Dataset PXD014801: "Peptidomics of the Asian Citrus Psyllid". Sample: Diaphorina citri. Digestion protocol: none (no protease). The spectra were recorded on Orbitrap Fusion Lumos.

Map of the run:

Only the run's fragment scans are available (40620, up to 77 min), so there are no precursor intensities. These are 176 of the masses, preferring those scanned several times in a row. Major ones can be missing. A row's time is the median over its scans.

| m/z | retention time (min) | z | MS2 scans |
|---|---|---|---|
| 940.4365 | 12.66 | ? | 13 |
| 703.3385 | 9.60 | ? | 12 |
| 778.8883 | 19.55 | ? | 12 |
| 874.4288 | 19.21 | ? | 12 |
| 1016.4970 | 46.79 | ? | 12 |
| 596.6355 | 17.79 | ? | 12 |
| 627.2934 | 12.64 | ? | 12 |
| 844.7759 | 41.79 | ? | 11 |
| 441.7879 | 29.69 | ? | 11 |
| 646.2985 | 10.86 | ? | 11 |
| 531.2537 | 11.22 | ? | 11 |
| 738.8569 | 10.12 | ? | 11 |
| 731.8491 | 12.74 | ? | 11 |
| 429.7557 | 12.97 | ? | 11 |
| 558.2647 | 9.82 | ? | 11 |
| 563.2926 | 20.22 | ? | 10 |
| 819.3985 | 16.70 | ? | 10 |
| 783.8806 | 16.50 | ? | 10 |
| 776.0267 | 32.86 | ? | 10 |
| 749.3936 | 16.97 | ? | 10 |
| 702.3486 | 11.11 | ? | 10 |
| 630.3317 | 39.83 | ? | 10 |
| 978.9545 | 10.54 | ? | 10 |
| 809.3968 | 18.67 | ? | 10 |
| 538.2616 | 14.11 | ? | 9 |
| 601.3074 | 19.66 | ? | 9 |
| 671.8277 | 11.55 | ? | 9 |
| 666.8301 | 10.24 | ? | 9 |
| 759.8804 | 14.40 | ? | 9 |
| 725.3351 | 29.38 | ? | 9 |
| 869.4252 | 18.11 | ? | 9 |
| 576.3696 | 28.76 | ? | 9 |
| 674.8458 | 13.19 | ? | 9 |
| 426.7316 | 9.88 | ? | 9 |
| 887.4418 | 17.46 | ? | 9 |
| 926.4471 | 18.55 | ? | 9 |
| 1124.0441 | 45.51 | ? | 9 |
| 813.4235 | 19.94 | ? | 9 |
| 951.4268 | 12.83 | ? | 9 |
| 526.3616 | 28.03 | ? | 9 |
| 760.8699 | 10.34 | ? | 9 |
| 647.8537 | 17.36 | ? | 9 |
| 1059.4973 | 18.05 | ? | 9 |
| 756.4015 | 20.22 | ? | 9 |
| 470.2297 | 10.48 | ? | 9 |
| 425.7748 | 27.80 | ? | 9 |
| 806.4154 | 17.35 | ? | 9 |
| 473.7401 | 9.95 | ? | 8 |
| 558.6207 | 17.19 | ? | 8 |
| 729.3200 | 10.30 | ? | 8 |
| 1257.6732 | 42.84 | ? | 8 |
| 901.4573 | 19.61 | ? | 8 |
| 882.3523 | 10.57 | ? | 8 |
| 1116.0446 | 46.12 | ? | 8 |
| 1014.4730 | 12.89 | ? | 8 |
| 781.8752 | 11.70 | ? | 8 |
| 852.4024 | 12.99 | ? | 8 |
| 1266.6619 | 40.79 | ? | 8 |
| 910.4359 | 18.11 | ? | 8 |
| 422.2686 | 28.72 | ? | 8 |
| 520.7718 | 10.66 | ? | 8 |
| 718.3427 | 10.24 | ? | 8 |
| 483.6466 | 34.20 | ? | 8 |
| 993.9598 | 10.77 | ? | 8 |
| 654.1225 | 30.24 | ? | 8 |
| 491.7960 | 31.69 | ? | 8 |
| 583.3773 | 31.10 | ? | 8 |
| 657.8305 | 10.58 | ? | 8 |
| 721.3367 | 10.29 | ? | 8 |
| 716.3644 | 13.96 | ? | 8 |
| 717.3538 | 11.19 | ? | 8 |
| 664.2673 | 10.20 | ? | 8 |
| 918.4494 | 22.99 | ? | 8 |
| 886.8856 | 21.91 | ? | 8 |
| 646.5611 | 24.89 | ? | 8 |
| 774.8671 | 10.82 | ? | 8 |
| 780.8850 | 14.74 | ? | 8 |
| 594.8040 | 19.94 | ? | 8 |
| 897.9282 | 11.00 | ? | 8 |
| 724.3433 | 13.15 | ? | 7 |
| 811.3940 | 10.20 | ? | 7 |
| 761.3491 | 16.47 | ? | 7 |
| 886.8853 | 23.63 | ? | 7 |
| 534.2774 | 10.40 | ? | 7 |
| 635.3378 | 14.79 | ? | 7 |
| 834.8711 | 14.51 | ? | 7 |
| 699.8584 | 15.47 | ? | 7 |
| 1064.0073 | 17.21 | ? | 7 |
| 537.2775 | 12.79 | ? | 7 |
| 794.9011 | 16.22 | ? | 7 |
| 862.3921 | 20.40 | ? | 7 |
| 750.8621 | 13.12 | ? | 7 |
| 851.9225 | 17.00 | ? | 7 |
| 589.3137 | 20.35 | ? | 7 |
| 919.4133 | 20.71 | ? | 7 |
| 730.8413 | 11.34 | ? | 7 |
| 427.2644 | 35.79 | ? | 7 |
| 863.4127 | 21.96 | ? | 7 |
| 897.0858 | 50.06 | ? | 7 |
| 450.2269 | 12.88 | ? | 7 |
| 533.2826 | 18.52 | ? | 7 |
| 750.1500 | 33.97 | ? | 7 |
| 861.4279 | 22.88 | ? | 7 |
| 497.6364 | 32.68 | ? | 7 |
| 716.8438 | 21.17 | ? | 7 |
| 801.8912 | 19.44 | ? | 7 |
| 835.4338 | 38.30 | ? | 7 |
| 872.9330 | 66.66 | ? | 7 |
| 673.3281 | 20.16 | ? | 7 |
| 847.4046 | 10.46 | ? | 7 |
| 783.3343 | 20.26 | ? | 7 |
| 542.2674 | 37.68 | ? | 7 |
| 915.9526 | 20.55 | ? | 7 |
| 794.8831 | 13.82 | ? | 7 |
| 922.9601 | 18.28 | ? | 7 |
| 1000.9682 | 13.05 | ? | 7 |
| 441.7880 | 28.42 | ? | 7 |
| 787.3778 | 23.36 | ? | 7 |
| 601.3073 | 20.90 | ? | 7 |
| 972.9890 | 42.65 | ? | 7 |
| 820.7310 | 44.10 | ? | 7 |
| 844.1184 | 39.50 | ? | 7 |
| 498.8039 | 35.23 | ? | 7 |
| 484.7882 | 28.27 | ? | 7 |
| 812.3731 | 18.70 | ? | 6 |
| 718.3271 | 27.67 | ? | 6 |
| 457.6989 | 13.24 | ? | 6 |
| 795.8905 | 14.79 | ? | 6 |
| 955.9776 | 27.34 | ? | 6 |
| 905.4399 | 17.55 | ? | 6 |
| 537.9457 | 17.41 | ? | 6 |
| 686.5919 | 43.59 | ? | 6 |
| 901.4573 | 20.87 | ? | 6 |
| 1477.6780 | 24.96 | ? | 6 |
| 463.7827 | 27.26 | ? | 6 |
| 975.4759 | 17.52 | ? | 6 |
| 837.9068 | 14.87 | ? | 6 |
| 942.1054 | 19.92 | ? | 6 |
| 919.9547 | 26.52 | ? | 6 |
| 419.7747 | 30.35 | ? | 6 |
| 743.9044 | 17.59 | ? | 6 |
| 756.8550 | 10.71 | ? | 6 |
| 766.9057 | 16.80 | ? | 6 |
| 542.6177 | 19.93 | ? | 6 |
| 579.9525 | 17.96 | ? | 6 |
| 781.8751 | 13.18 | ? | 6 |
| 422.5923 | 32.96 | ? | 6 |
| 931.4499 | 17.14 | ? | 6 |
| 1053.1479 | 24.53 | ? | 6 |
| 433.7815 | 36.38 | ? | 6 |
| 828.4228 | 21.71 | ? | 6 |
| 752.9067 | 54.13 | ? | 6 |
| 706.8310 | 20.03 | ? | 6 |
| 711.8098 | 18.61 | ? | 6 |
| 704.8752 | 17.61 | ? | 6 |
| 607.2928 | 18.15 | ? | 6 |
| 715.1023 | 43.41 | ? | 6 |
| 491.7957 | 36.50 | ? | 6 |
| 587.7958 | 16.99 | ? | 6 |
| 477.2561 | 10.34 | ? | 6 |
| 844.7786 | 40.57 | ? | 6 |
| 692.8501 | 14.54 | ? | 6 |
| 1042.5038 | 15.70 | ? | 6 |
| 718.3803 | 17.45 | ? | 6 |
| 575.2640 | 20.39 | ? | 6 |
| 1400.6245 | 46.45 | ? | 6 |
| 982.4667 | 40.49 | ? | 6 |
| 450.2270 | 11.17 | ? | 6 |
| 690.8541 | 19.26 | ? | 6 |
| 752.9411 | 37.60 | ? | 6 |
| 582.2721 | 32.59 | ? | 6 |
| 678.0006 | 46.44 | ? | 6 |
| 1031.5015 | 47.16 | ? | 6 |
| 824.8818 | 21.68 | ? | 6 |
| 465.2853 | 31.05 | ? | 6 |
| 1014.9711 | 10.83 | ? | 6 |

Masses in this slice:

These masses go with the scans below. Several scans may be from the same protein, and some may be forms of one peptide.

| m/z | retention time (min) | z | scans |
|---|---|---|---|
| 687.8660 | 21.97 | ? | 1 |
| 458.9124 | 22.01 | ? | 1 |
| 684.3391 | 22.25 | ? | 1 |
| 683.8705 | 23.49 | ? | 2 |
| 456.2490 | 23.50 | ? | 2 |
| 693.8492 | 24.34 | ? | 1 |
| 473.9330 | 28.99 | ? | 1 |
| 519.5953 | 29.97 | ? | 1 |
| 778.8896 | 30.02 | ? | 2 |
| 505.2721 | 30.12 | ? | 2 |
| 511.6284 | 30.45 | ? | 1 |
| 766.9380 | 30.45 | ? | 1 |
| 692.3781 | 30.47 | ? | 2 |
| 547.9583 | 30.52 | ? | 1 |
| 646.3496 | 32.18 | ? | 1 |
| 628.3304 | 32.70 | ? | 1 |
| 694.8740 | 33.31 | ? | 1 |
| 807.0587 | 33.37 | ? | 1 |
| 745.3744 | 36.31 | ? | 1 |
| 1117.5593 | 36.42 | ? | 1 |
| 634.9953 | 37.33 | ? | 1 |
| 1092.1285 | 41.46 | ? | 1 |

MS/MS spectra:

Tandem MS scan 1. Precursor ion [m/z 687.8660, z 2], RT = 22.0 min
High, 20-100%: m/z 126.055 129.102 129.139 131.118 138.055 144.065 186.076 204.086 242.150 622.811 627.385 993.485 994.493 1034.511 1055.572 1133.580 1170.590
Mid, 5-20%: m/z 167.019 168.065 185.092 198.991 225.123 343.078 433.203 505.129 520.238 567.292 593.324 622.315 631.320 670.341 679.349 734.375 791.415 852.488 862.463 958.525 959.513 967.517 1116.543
Candidate sequences:
1. IQVGDKTISKDNG (99%)
Source protein: acetyl-CoA C-acyltransferase (LOC103511957, A0A1S3D5P3)
Peak labels: y4 at 433.203 | y5 +S at 520.238 | y7 +TI at 734.375 | y8 +K at 862.463 | y10 +GD at 1034.511 | y11 +V at 1133.580 | y11++ at 567.292 | y12++ +Q at 631.320 | b2 +IQ at 242.150 | b11++ at 593.324 | y11-NH3 at 1116.543 | y12-H2O++ at 622.315 | y12-NH3++ at 622.811 | b2-NH3 at 225.123 | parent-NH3++ at 679.349

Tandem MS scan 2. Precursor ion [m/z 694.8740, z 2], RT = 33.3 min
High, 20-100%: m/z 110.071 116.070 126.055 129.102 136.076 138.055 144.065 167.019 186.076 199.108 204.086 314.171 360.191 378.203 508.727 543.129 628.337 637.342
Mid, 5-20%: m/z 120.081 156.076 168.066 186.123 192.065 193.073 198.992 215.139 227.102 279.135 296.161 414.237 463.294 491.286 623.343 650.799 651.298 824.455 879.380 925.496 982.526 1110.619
Candidate sequences:
1. KGLDPEALTGKYP (98%)
Source protein: Troponin T isoform X4 (LOC103514096, A0A3Q0J8A6)
Peak labels: y1 +P at 116.070 | y2 +Y at 279.135 | b2 +KG at 186.123 | b4 +LD at 414.237 | b8 at 824.455 | b9 +T at 925.496 | b10 +G at 982.526 | b11 +K at 1110.619 | b12++ +Y at 637.342 | b12-H2O++ at 628.337 | internal-EAL-H2O at 296.161 | internal-EAL at 314.171 | Y immonium at 136.076

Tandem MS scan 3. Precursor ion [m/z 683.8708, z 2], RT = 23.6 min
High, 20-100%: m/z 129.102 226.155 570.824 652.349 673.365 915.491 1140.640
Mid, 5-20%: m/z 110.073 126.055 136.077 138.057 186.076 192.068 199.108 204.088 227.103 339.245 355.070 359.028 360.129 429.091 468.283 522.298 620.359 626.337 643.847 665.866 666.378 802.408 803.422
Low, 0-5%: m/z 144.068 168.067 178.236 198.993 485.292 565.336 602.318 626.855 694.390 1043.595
Candidate sequences:
1. PEPKIEPQVSRS (90%)
Source protein: ATP synthase-coupling factor 6, mitochondrial (LOC103507338, A0A1S3CXW6)
Peak labels: y6 at 673.365 | y7 +E at 802.408 | y8 +I at 915.491 | y9 +K at 1043.595 | y9++ at 522.298 | y10 +P at 1140.640 | y10++ at 570.824 | b2 +PE at 227.103 | b5 +PKI at 565.336 | y11-H2O++ at 626.337 | a2 at 199.108 | internal-PK at 226.155 | internal-EPKI at 468.283

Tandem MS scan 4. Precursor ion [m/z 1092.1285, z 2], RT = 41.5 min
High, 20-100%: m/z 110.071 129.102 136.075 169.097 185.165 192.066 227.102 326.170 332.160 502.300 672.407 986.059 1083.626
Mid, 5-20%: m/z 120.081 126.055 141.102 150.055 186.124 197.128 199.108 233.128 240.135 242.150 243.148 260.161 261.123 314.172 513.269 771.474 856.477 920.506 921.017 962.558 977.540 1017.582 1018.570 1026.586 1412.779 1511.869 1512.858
Candidate sequences:
1. VLPEVVKRSFQEVGLGGKQL (90%)
Source protein: Uncharacterized protein LOC103507066 isoform X1 (LOC103507066, A0A1S3CXA8)
Peak labels: y2 +QL at 260.161 | y5 +GGK at 502.300 | y7 +GL at 672.407 | y8 +V at 771.474 | y18++ at 986.059 | b13 at 1511.869 | b18++ at 962.558 | b19++ +Q at 1026.586 | y2-H2O at 242.150 | y18-NH3++ at 977.540 | b19-H2O++ at 1017.582 | a2 at 185.165 | parent-NH3++ at 1083.626 | internal-GGK at 243.148 | internal-PEV at 326.170 | F immonium at 120.081

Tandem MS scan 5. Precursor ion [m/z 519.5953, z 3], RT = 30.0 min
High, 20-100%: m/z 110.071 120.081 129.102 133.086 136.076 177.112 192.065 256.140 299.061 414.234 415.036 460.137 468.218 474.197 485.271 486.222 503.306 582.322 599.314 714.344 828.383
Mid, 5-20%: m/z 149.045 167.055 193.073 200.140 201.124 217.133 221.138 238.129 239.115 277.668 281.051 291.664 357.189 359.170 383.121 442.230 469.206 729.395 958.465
Candidate sequences:
1. AKDVAPFNDIETHT-[-0.9840] (99%)
Source protein: NADH dehydrogenase [ubiquinone] iron-sulfur protein 6, mitochondrial-like (LOC103513427, A0A1S3D866)
Peak labels: y2 +HT-[-0.9840] at 256.140 | y3 +T at 357.189 | y4 +E at 486.222 | y5 +I at 599.314 | y6 +D at 714.344 | y7 +N at 828.383 | b2 +AK at 200.140 | b4 +DV at 414.234 | b5 +A at 485.271 | b6 +P at 582.322 | b6++ at 291.664 | b7 +F at 729.395 | b9 +ND at 958.465 | y2-H2O at 238.129 | y4-H2O at 468.218 | internal-PFN at 359.170 | internal-PFND at 474.197 | H immonium at 110.071 | F immonium at 120.081

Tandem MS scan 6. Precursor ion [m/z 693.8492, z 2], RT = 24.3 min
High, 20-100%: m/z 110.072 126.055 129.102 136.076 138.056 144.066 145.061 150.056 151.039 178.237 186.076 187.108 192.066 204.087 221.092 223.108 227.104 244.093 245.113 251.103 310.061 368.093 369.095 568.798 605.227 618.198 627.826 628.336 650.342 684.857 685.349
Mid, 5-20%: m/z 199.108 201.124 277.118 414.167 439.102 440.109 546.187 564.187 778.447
Candidate sequences:
1. SYDDKKKLFEGG (90%)
Source protein: Troponin T isoform X4 (LOC103514096, A0A3Q0J8A6)
Peak labels: y6 at 650.342 | y7 +K at 778.447 | y10++ +DDK at 568.798 | b2 +SY at 251.103 | b10++ at 627.826 | y3-H2O at 244.093 | a2 at 223.108 | parent-H2O++ at 684.857 | parent-NH3++ at 685.349 | Y immonium at 136.076

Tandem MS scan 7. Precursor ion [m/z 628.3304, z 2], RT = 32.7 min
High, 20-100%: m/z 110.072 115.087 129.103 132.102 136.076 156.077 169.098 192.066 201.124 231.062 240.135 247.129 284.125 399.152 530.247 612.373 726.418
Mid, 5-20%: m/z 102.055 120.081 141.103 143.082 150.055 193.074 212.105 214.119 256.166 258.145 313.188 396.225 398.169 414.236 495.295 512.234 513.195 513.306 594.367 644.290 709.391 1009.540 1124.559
Candidate sequences:
1. EKGVVVNPADDI (99%)
Source protein: Uncharacterized protein LOC103513571 (LOC103513571, A0A1S3D8H4)
Peak labels: y1 +I at 132.102 | y2 +D at 247.129 | y5 +PAD at 530.247 | y6 +N at 644.290 | b2 +EK at 258.145 | b4 +GV at 414.236 | b5 +V at 513.306 | b6 +V at 612.373 | b7 +N at 726.418 | b10 +PAD at 1009.540 | b11 +D at 1124.559 | y5-H2O at 512.234 | b2-H2O at 240.135 | b4-H2O at 396.225 | b5-H2O at 495.295 | b6-H2O at 594.367 | b7-NH3 at 709.391 | a1 at 102.055 | internal-PA-CO at 141.103 | internal-PA at 169.098 | internal-NP at 212.105 | internal-VN at 214.119 | internal-DD at 231.062 | internal-GVV at 256.166 | internal-PAD at 284.125 | internal-VVN at 313.188 | internal-NPAD at 398.169 | internal-PADD at 399.152

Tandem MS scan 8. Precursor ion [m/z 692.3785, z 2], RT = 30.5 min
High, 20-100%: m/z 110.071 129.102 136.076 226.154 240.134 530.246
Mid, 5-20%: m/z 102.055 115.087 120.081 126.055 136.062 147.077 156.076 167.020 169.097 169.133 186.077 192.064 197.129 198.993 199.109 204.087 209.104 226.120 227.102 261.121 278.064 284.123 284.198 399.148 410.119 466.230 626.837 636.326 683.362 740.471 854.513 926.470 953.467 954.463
Against scan 7, the neutral mass is about 128.10 Da heavier. The peaks in common include that scan's y5. Shifted by that mass: that scan's b6 to 740.471 (b7 here), b7 to 854.513 (b8 here).
Candidate sequences:
1. KEKGVVVNPADDI (90%)
Source protein: Uncharacterized protein LOC103513571 (LOC103513571, A0A1S3D8H4)
Peak labels: y5 at 530.246 | b7 at 740.471 | b8 +N at 854.513 | b12++ at 626.837 | b2-H2O at 240.134 | parent-H2O++ at 683.362 | E immonium at 102.055

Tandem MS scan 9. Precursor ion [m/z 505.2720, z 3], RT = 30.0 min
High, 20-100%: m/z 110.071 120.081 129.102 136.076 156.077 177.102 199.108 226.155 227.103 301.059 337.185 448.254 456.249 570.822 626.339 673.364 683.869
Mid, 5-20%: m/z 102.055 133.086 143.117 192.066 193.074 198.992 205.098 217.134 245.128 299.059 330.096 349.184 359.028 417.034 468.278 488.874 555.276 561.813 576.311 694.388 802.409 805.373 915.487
Compared with scan 3, the neutral mass is about 147.07 Da heavier. The peaks in common include that scan's y6, y7, y8 and y10++.
Candidate sequences:
1. FPEPKIEPQVSRS (99%)
Source protein: ATP synthase-coupling factor 6, mitochondrial (LOC103507338, A0A1S3CXW6)
Peak labels: y3 +SRS at 349.184 | y4 +V at 448.254 | y5 +Q at 576.311 | y6 +P at 673.364 | y6++ at 337.185 | y7 +E at 802.409 | y8 +I at 915.487 | y10++ +PK at 570.822 | y12++ +PE at 683.869 | y12+++ at 456.249 | b2 +FP at 245.128 | y10-H2O++ at 561.813 | y11-H2O++ at 626.339 | b6-H2O at 694.388 | a2 at 217.134 | internal-PE-CO at 199.108 | internal-PK at 226.155 | internal-PE at 227.103 | internal-EPKI at 468.278 | E immonium at 102.055 | F immonium at 120.081

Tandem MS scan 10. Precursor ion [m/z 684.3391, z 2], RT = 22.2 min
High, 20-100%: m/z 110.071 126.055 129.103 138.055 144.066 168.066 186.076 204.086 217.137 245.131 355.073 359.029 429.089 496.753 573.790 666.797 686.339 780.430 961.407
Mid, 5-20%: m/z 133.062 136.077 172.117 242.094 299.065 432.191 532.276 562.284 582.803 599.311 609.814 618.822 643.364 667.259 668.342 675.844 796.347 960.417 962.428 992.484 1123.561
Candidate sequences:
1. MIIERHPDATAN (98%)
Source protein: acetyl-CoA C-acyltransferase (LOC103511957, A0A1S3D5P3)
Peak labels: y1 +N at 133.062 | y10 at 1123.561 | y10++ at 562.284 | y11++ +I at 618.822 | b2 +MI at 245.131 | b5 +IER at 643.364 | b6 +H at 780.430 | b8 +PD at 992.484 | b8++ at 496.753 | b9++ +A at 532.276 | b10++ +T at 582.803 | y11-H2O++ at 609.814 | b10-H2O++ at 573.790 | a2 at 217.137 | parent-NH3++ at 675.844 | H immonium at 110.071

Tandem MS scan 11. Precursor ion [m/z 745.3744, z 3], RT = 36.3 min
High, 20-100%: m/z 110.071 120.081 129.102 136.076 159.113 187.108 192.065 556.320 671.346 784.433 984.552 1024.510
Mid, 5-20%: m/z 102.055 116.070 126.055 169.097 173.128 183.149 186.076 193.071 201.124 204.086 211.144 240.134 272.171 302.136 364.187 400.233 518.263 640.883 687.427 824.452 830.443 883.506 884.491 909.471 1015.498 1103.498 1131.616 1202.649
Candidate sequences:
1. SVDDSATNNKAFTVLDGVQPR (99%)
Source protein: Integral membrane protein 2 (LOC103514278, A0A1S3D9Z0)
Peak labels: y2 +PR at 272.171 | y3 +Q at 400.233 | y5 +GV at 556.320 | y6 +D at 671.346 | y7 +L at 784.433 | y8 +V at 883.506 | y9 +T at 984.552 | y10 +F at 1131.616 | y11 +A at 1202.649 | y15++ at 830.443 | y17++ +SA at 909.471 | y19++ +DD at 1024.510 | b2 +SV at 187.108 | b3 +D at 302.136 | b11 at 1103.498 | y19-H2O++ at 1015.498 | b2-H2O at 169.097 | a2 at 159.113 | internal-TV-CO at 173.128 | internal-TV at 201.124 | F immonium at 120.081

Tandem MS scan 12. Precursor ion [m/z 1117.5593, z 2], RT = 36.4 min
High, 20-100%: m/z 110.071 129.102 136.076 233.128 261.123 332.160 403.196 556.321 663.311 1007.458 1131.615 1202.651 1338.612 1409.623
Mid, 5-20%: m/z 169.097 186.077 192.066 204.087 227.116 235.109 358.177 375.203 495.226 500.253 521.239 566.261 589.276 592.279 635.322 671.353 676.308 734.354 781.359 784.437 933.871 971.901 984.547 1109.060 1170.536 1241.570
The same neutral mass as scan 11, in a different charge state and at about the same time. The peaks in common include that scan's y5, y6, y7, y9, y10 and y11.
Candidate sequences:
1. SVDDSATNNKAFTVLDGVQPR (90%)
Source protein: Integral membrane protein 2 (LOC103514278, A0A1S3D9Z0)
Peak labels: y5 at 556.321 | y6 +D at 671.353 | y7 +L at 784.437 | y9 +TV at 984.547 | y10 +F at 1131.615 | y11 +A at 1202.651 | b13++ at 676.308 | b2-H2O at 169.097

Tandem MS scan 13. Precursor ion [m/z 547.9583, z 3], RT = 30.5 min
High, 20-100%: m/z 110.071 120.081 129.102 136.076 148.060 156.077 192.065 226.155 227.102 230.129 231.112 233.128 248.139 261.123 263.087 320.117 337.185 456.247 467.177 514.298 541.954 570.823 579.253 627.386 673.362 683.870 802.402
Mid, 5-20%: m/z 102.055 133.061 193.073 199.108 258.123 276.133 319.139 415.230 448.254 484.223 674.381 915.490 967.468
Relative to scan 9, the neutral mass is about 128.06 Da heavier. The peaks in common include scan 9's y4, y6, y6++, y7, y8, y10++, y12++ and y12+++.
Candidate sequences:
1. QFPEPKIEPQVSRS (90%)
Source protein: ATP synthase-coupling factor 6, mitochondrial (LOC103507338, A0A1S3CXW6)
Peak labels: y4 at 448.254 | y6 +PQ at 673.362 | y6++ at 337.185 | y7 +E at 802.402 | y8 +I at 915.490 | y10++ +PK at 570.823 | y12++ +PE at 683.870 | y12+++ at 456.247 | b2 +QF at 276.133 | b2-H2O at 258.123 | b4-H2O at 484.223 | a2 at 248.139 | parent-H2O+++ at 541.954 | E immonium at 102.055 | F immonium at 120.081

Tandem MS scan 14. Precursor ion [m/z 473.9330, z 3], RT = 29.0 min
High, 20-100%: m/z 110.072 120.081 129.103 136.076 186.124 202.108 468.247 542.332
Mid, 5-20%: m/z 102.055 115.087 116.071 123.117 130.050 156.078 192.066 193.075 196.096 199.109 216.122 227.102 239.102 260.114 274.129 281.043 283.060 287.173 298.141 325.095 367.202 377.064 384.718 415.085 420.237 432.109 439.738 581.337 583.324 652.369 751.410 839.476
Candidate sequences:
1. KKGLDPEALTGKY (99%)
Source protein: Troponin T isoform X4 (LOC103514096, A0A3Q0J8A6)
Peak labels: y3 +GKY at 367.202 | y4 +T at 468.247 | y5 +L at 581.337 | y6 +A at 652.369 | y8++ +PE at 439.738 | b2++ +KK at 129.103 | b5 +GLD at 542.332 | b7++ +PE at 384.718 | b8 +A at 839.476 | b8++ at 420.237 | b7-NH3 at 751.410 | internal-KG at 186.124 | internal-PE-CO at 199.109 | internal-PE at 227.102 | internal-TGK at 287.173 | internal-PEA at 298.141 | E immonium at 102.055 | Y immonium at 136.076

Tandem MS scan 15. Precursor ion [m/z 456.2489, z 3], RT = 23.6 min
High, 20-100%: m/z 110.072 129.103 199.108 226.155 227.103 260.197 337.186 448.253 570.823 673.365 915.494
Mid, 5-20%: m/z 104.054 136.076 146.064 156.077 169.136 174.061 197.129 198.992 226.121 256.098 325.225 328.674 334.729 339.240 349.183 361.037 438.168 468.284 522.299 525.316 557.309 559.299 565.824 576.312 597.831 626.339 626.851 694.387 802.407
Same neutral mass as scan 3, in a different charge state and at about the same time. Shared peaks include scan 3's b2, y6, y7, y8, y9++ and y10++.
Candidate sequences:
1. PEPKIEPQVSRS (99%)
Source protein: ATP synthase-coupling factor 6, mitochondrial (LOC103507338, A0A1S3CXW6)
Peak labels: y3 +SRS at 349.183 | y4 +V at 448.253 | y5 +Q at 576.312 | y6 +P at 673.365 | y6++ at 337.186 | y7 +E at 802.407 | y8 +I at 915.494 | y9++ +K at 522.299 | y10++ +P at 570.823 | b2 +PE at 227.103 | y6-NH3++ at 328.674 | y11-H2O++ at 626.339 | a2 at 199.108 | internal-PQ at 226.121 | internal-PK at 226.155 | internal-PKI at 339.240 | internal-EPKI at 468.284

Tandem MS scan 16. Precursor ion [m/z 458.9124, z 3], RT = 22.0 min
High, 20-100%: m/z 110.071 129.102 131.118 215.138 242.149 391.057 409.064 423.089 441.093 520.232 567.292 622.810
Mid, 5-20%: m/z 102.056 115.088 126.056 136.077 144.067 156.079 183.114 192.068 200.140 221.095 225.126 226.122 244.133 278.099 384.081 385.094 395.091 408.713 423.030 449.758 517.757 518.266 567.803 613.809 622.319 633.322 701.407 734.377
The same neutral mass as scan 1, at another charge and at about the same time. Shared peaks include that scan's b2, y5, y7 and y11++.
Candidate sequences:
1. IQVGDKTISKDNG (90%)
Source protein: acetyl-CoA C-acyltransferase (LOC103511957, A0A1S3D5P3)
Peak labels: y5 at 520.232 | y6 +I at 633.322 | y7 +T at 734.377 | y10++ +GDK at 517.757 | y11++ +V at 567.292 | b2 +IQ at 242.149 | y12-H2O++ at 622.319 | y12-NH3++ at 622.810 | b2-NH3 at 225.126

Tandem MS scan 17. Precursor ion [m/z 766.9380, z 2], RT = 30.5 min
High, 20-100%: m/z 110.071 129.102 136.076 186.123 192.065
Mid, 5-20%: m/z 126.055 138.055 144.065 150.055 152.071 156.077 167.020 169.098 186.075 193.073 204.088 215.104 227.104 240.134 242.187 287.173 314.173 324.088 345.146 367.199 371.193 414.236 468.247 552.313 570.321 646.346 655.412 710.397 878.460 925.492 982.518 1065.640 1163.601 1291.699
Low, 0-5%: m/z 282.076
Compared with scan 14, this peptide measures about 113.08 Da heavier. Recurring here: scan 14's y3 and y4. Moved by the same mass: that scan's b5 to 655.412 (b6 here).
Candidate sequences:
1. LKKGLDPEALTGKY (90%)
Source protein: Troponin T isoform X4 (LOC103514096, A0A3Q0J8A6)
Peak labels: y3 +GKY at 367.199 | y4 +T at 468.247 | y8 at 878.460 | y11 +GLD at 1163.601 | y12 +K at 1291.699 | y12++ at 646.346 | y13++ +K at 710.397 | b2 +LK at 242.187 | b6 at 655.412 | b10 at 1065.640 | internal-TGK at 287.173 | internal-EAL at 314.173 | internal-KGLD at 414.236 | Y immonium at 136.076

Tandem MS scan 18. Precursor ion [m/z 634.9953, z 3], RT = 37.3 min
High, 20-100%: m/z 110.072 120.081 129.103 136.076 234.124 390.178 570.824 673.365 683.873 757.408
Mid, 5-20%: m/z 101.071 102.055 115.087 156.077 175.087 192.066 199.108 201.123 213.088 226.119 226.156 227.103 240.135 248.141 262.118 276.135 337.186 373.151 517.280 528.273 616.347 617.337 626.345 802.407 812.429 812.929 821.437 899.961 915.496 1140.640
Against scan 13, the neutral mass is about 261.11 Da heavier. The peaks in common include that scan's y6, y6++, y7, y8, y10++ and y12++.
Candidate sequences:
1. NFQFPEPKIEPQVSRS (90%)
Source protein: ATP synthase-coupling factor 6, mitochondrial (LOC103507338, A0A1S3CXW6)
Peak labels: y6 at 673.365 | y6++ at 337.186 | y7 +E at 802.407 | y8 +I at 915.496 | y10 +PK at 1140.640 | y10++ at 570.824 | y12++ +PE at 683.873 | y13++ +F at 757.408 | y14++ +Q at 821.437 | b2 +NF at 262.118 | b3 +Q at 390.178 | y11-H2O++ at 626.345 | y14-H2O++ at 812.429 | y14-NH3++ at 812.929 | b3-NH3 at 373.151 | a2 at 234.124 | internal-PE-CO at 199.108 | internal-PQ at 226.119 | internal-PK at 226.156 | internal-PE at 227.103 | internal-FQ-CO at 248.141 | internal-FQ at 276.135 | Q immonium at 101.071 | E immonium at 102.055 | F immonium at 120.081

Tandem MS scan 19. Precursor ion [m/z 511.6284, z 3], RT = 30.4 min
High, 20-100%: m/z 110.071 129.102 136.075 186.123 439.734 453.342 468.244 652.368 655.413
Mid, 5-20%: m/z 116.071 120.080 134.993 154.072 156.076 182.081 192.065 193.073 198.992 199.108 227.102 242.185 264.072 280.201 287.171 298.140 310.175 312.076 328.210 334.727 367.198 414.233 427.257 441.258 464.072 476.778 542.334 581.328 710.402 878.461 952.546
Same neutral mass as scan 17, in a different charge state and at about the same time. Shared peaks include that scan's b2, b6, y3, y4 and y8.
Candidate sequences:
1. LKKGLDPEALTGKY (99%)
Source protein: Troponin T isoform X4 (LOC103514096, A0A3Q0J8A6)
Peak labels: y1 +Y at 182.081 | y2 +K at 310.175 | y3 +G at 367.198 | y4 +T at 468.244 | y5 +L at 581.328 | y6 +A at 652.368 | y8 +PE at 878.461 | y8++ at 439.734 | b2 +LK at 242.185 | b6 at 655.413 | b6++ at 328.210 | b8++ +PE at 441.258 | b9 +A at 952.546 | b9++ at 476.778 | internal-TGK at 287.171 | internal-PEA at 298.140 | internal-KGLD at 414.233 | Y immonium at 136.075

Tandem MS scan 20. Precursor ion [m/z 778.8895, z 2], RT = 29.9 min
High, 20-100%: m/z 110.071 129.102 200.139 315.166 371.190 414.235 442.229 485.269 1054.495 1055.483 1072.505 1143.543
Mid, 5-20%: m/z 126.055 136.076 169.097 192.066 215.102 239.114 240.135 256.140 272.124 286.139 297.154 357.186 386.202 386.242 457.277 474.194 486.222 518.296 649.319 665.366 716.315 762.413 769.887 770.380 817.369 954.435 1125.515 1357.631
The same neutral mass as scan 5, in a different charge state and at about the same time. Recurring here: scan 5's b2, b4, b5, y2 and y3.
Candidate sequences:
1. AKDVAPFNDIETHT-[-0.9840] (99%)
Source protein: NADH dehydrogenase [ubiquinone] iron-sulfur protein 6, mitochondrial-like (LOC103513427, A0A1S3D866)
Peak labels: y2 +HT-[-0.9840] at 256.140 | y3 +T at 357.186 | y9 at 1072.505 | y10 +A at 1143.543 | y12 +DV at 1357.631 | b2 +AK at 200.139 | b3 +D at 315.166 | b4 +V at 414.235 | b5 +A at 485.269 | y9-H2O at 1054.495 | y9-NH3 at 1055.483 | b3-H2O at 297.154 | a4 at 386.242 | a5 at 457.277 | parent-H2O++ at 769.887 | parent-NH3++ at 770.380 | internal-AP at 169.097 | internal-DV at 215.102 | internal-TH at 239.114 | internal-DVA at 286.139 | internal-PFND at 474.194 | H immonium at 110.071

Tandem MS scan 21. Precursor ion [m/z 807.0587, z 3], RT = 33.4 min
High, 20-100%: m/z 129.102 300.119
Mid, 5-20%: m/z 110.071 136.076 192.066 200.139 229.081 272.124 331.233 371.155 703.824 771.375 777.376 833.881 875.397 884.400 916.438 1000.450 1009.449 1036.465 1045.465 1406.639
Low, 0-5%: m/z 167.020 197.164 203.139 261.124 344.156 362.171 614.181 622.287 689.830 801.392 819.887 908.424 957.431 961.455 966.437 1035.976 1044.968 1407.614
Candidate sequences:
1. [+42.0106]-ADAAKSSGRPMEYPYTYSAKLA (90%)
Source protein: Uncharacterized protein LOC103511547 (LOC103511547, A0A1S4EEK5)
Peak labels: y2 +LA at 203.139 | y3 +K at 331.233 | b2 +[+42.0106]-AD at 229.081 | b3 +A at 300.119 | b4 +A at 371.155 | b12++ at 622.287 | b13 +Y at 1406.639 | b13++ at 703.824 | b15++ +PY at 833.881 | b16++ +T at 884.400 | b18++ +YS at 1009.449 | b19++ +A at 1044.968 | b16-H2O++ at 875.397 | b17-NH3++ at 957.431 | b18-H2O++ at 1000.450 | b19-NH3++ at 1036.465 | a3 at 272.124 | internal-AK at 200.139 | internal-YP at 261.124 | internal-PYT at 362.171 | Y immonium at 136.076 | b19++ iso1 at 1045.465

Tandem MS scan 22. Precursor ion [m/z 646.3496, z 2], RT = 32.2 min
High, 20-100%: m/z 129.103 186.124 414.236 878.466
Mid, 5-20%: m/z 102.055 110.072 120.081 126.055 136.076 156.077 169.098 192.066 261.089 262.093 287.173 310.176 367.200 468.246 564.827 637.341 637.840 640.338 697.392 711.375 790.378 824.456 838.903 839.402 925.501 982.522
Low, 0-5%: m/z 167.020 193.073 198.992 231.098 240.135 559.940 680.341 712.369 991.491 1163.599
Against scan 2, this peptide measures about 97.05 Da lighter. Shared peaks include that scan's b2, b4, b8, b9 and b10.
Candidate sequences:
1. KGLDPEALTGKY (99%)
Source protein: Troponin T isoform X4 (LOC103514096, A0A3Q0J8A6)
Peak labels: y2 +KY at 310.176 | y3 +G at 367.200 | y4 +T at 468.246 | y8 at 878.466 | y11 +GLD at 1163.599 | b2 +KG at 186.124 | b4 +LD at 414.236 | b6 +PE at 640.338 | b7 +A at 711.375 | b8 +L at 824.456 | b9 +T at 925.501 | b10 +G at 982.522 | b2-NH3 at 169.098 | parent-H2O++ at 637.341 | parent-NH3++ at 637.840 | internal-TGK at 287.173 | E immonium at 102.055 | Y immonium at 136.076

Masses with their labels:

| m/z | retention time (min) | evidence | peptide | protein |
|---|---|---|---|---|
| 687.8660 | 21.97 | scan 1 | IQVGDKTISKDNG | acetyl-CoA C-acyltransferase (A0A1S3D5P3) |
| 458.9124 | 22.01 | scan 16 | IQVGDKTISKDNG | acetyl-CoA C-acyltransferase (A0A1S3D5P3) |
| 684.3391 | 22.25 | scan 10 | MIIERHPDATAN | acetyl-CoA C-acyltransferase (A0A1S3D5P3) |
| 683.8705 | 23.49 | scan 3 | PEPKIEPQVSRS | ATP synthase-coupling factor 6, mitochondrial (A0A1S3CXW6) |
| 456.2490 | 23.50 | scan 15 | PEPKIEPQVSRS | ATP synthase-coupling factor 6, mitochondrial (A0A1S3CXW6) |
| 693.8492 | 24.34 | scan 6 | SYDDKKKLFEGG | Troponin T isoform X4 (A0A3Q0J8A6) |
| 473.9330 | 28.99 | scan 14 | KKGLDPEALTGKY | Troponin T isoform X4 (A0A3Q0J8A6) |
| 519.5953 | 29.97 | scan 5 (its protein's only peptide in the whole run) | AKDVAPFNDIETHT-[-0.9840] | NADH dehydrogenase [ubiquinone] iron-sulfur protein 6, mitochondrial-like (A0A1S3D866) (rests on one peptide) |
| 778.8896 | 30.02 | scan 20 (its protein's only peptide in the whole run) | AKDVAPFNDIETHT-[-0.9840] | NADH dehydrogenase [ubiquinone] iron-sulfur protein 6, mitochondrial-like (A0A1S3D866) (rests on one peptide) |
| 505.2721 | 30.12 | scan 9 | FPEPKIEPQVSRS | ATP synthase-coupling factor 6, mitochondrial (A0A1S3CXW6) |
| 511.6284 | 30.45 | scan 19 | LKKGLDPEALTGKY | Troponin T isoform X4 (A0A3Q0J8A6) |
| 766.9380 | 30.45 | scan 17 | LKKGLDPEALTGKY | Troponin T isoform X4 (A0A3Q0J8A6) |
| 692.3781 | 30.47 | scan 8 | KEKGVVVNPADDI | Uncharacterized protein LOC103513571 (A0A1S3D8H4) |
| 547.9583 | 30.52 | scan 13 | QFPEPKIEPQVSRS | ATP synthase-coupling factor 6, mitochondrial (A0A1S3CXW6) |
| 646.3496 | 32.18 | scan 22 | KGLDPEALTGKY | Troponin T isoform X4 (A0A3Q0J8A6) |
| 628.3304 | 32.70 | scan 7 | EKGVVVNPADDI | Uncharacterized protein LOC103513571 (A0A1S3D8H4) |
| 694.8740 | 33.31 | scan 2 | KGLDPEALTGKYP | Troponin T isoform X4 (A0A3Q0J8A6) |
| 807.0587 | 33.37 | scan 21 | [+42.0106]-ADAAKSSGRPMEYPYTYSAKLA | Uncharacterized protein LOC103511547 (A0A1S4EEK5) |
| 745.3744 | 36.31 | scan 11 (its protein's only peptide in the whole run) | SVDDSATNNKAFTVLDGVQPR | Integral membrane protein 2 (A0A1S3D9Z0) (rests on one peptide) |
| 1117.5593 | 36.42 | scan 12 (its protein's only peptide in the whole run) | SVDDSATNNKAFTVLDGVQPR | Integral membrane protein 2 (A0A1S3D9Z0) (rests on one peptide) |
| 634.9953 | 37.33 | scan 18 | NFQFPEPKIEPQVSRS | ATP synthase-coupling factor 6, mitochondrial (A0A1S3CXW6) |
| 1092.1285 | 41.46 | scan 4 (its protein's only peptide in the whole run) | VLPEVVKRSFQEVGLGGKQL | Uncharacterized protein LOC103507066 isoform X1 (A0A1S3CXA8) (rests on one peptide) |

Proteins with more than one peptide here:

- Scans 1, 10 and 16: 2 peptides of acetyl-CoA C-acyltransferase (LOC103511957, A0A1S3D5P3). These scans cover residues 262-274 and 461-472 of its 472 residues.
- Scans 2, 6, 14, 17, 19 and 22: 5 peptides of Troponin T isoform X4 (LOC103514096, A0A3Q0J8A6). These scans cover residues 242-256 and 273-284 of its 379 residues.
- Scans 3, 9, 13, 15 and 18: 4 peptides of ATP synthase-coupling factor 6, mitochondrial (LOC103507338, A0A1S3CXW6). These scans cover residues 91-106 of its 106 residues.
- Scans 7 and 8: 2 peptides of Uncharacterized protein LOC103513571 (LOC103513571, A0A1S3D8H4). These scans cover residues 202-214 of its 214 residues.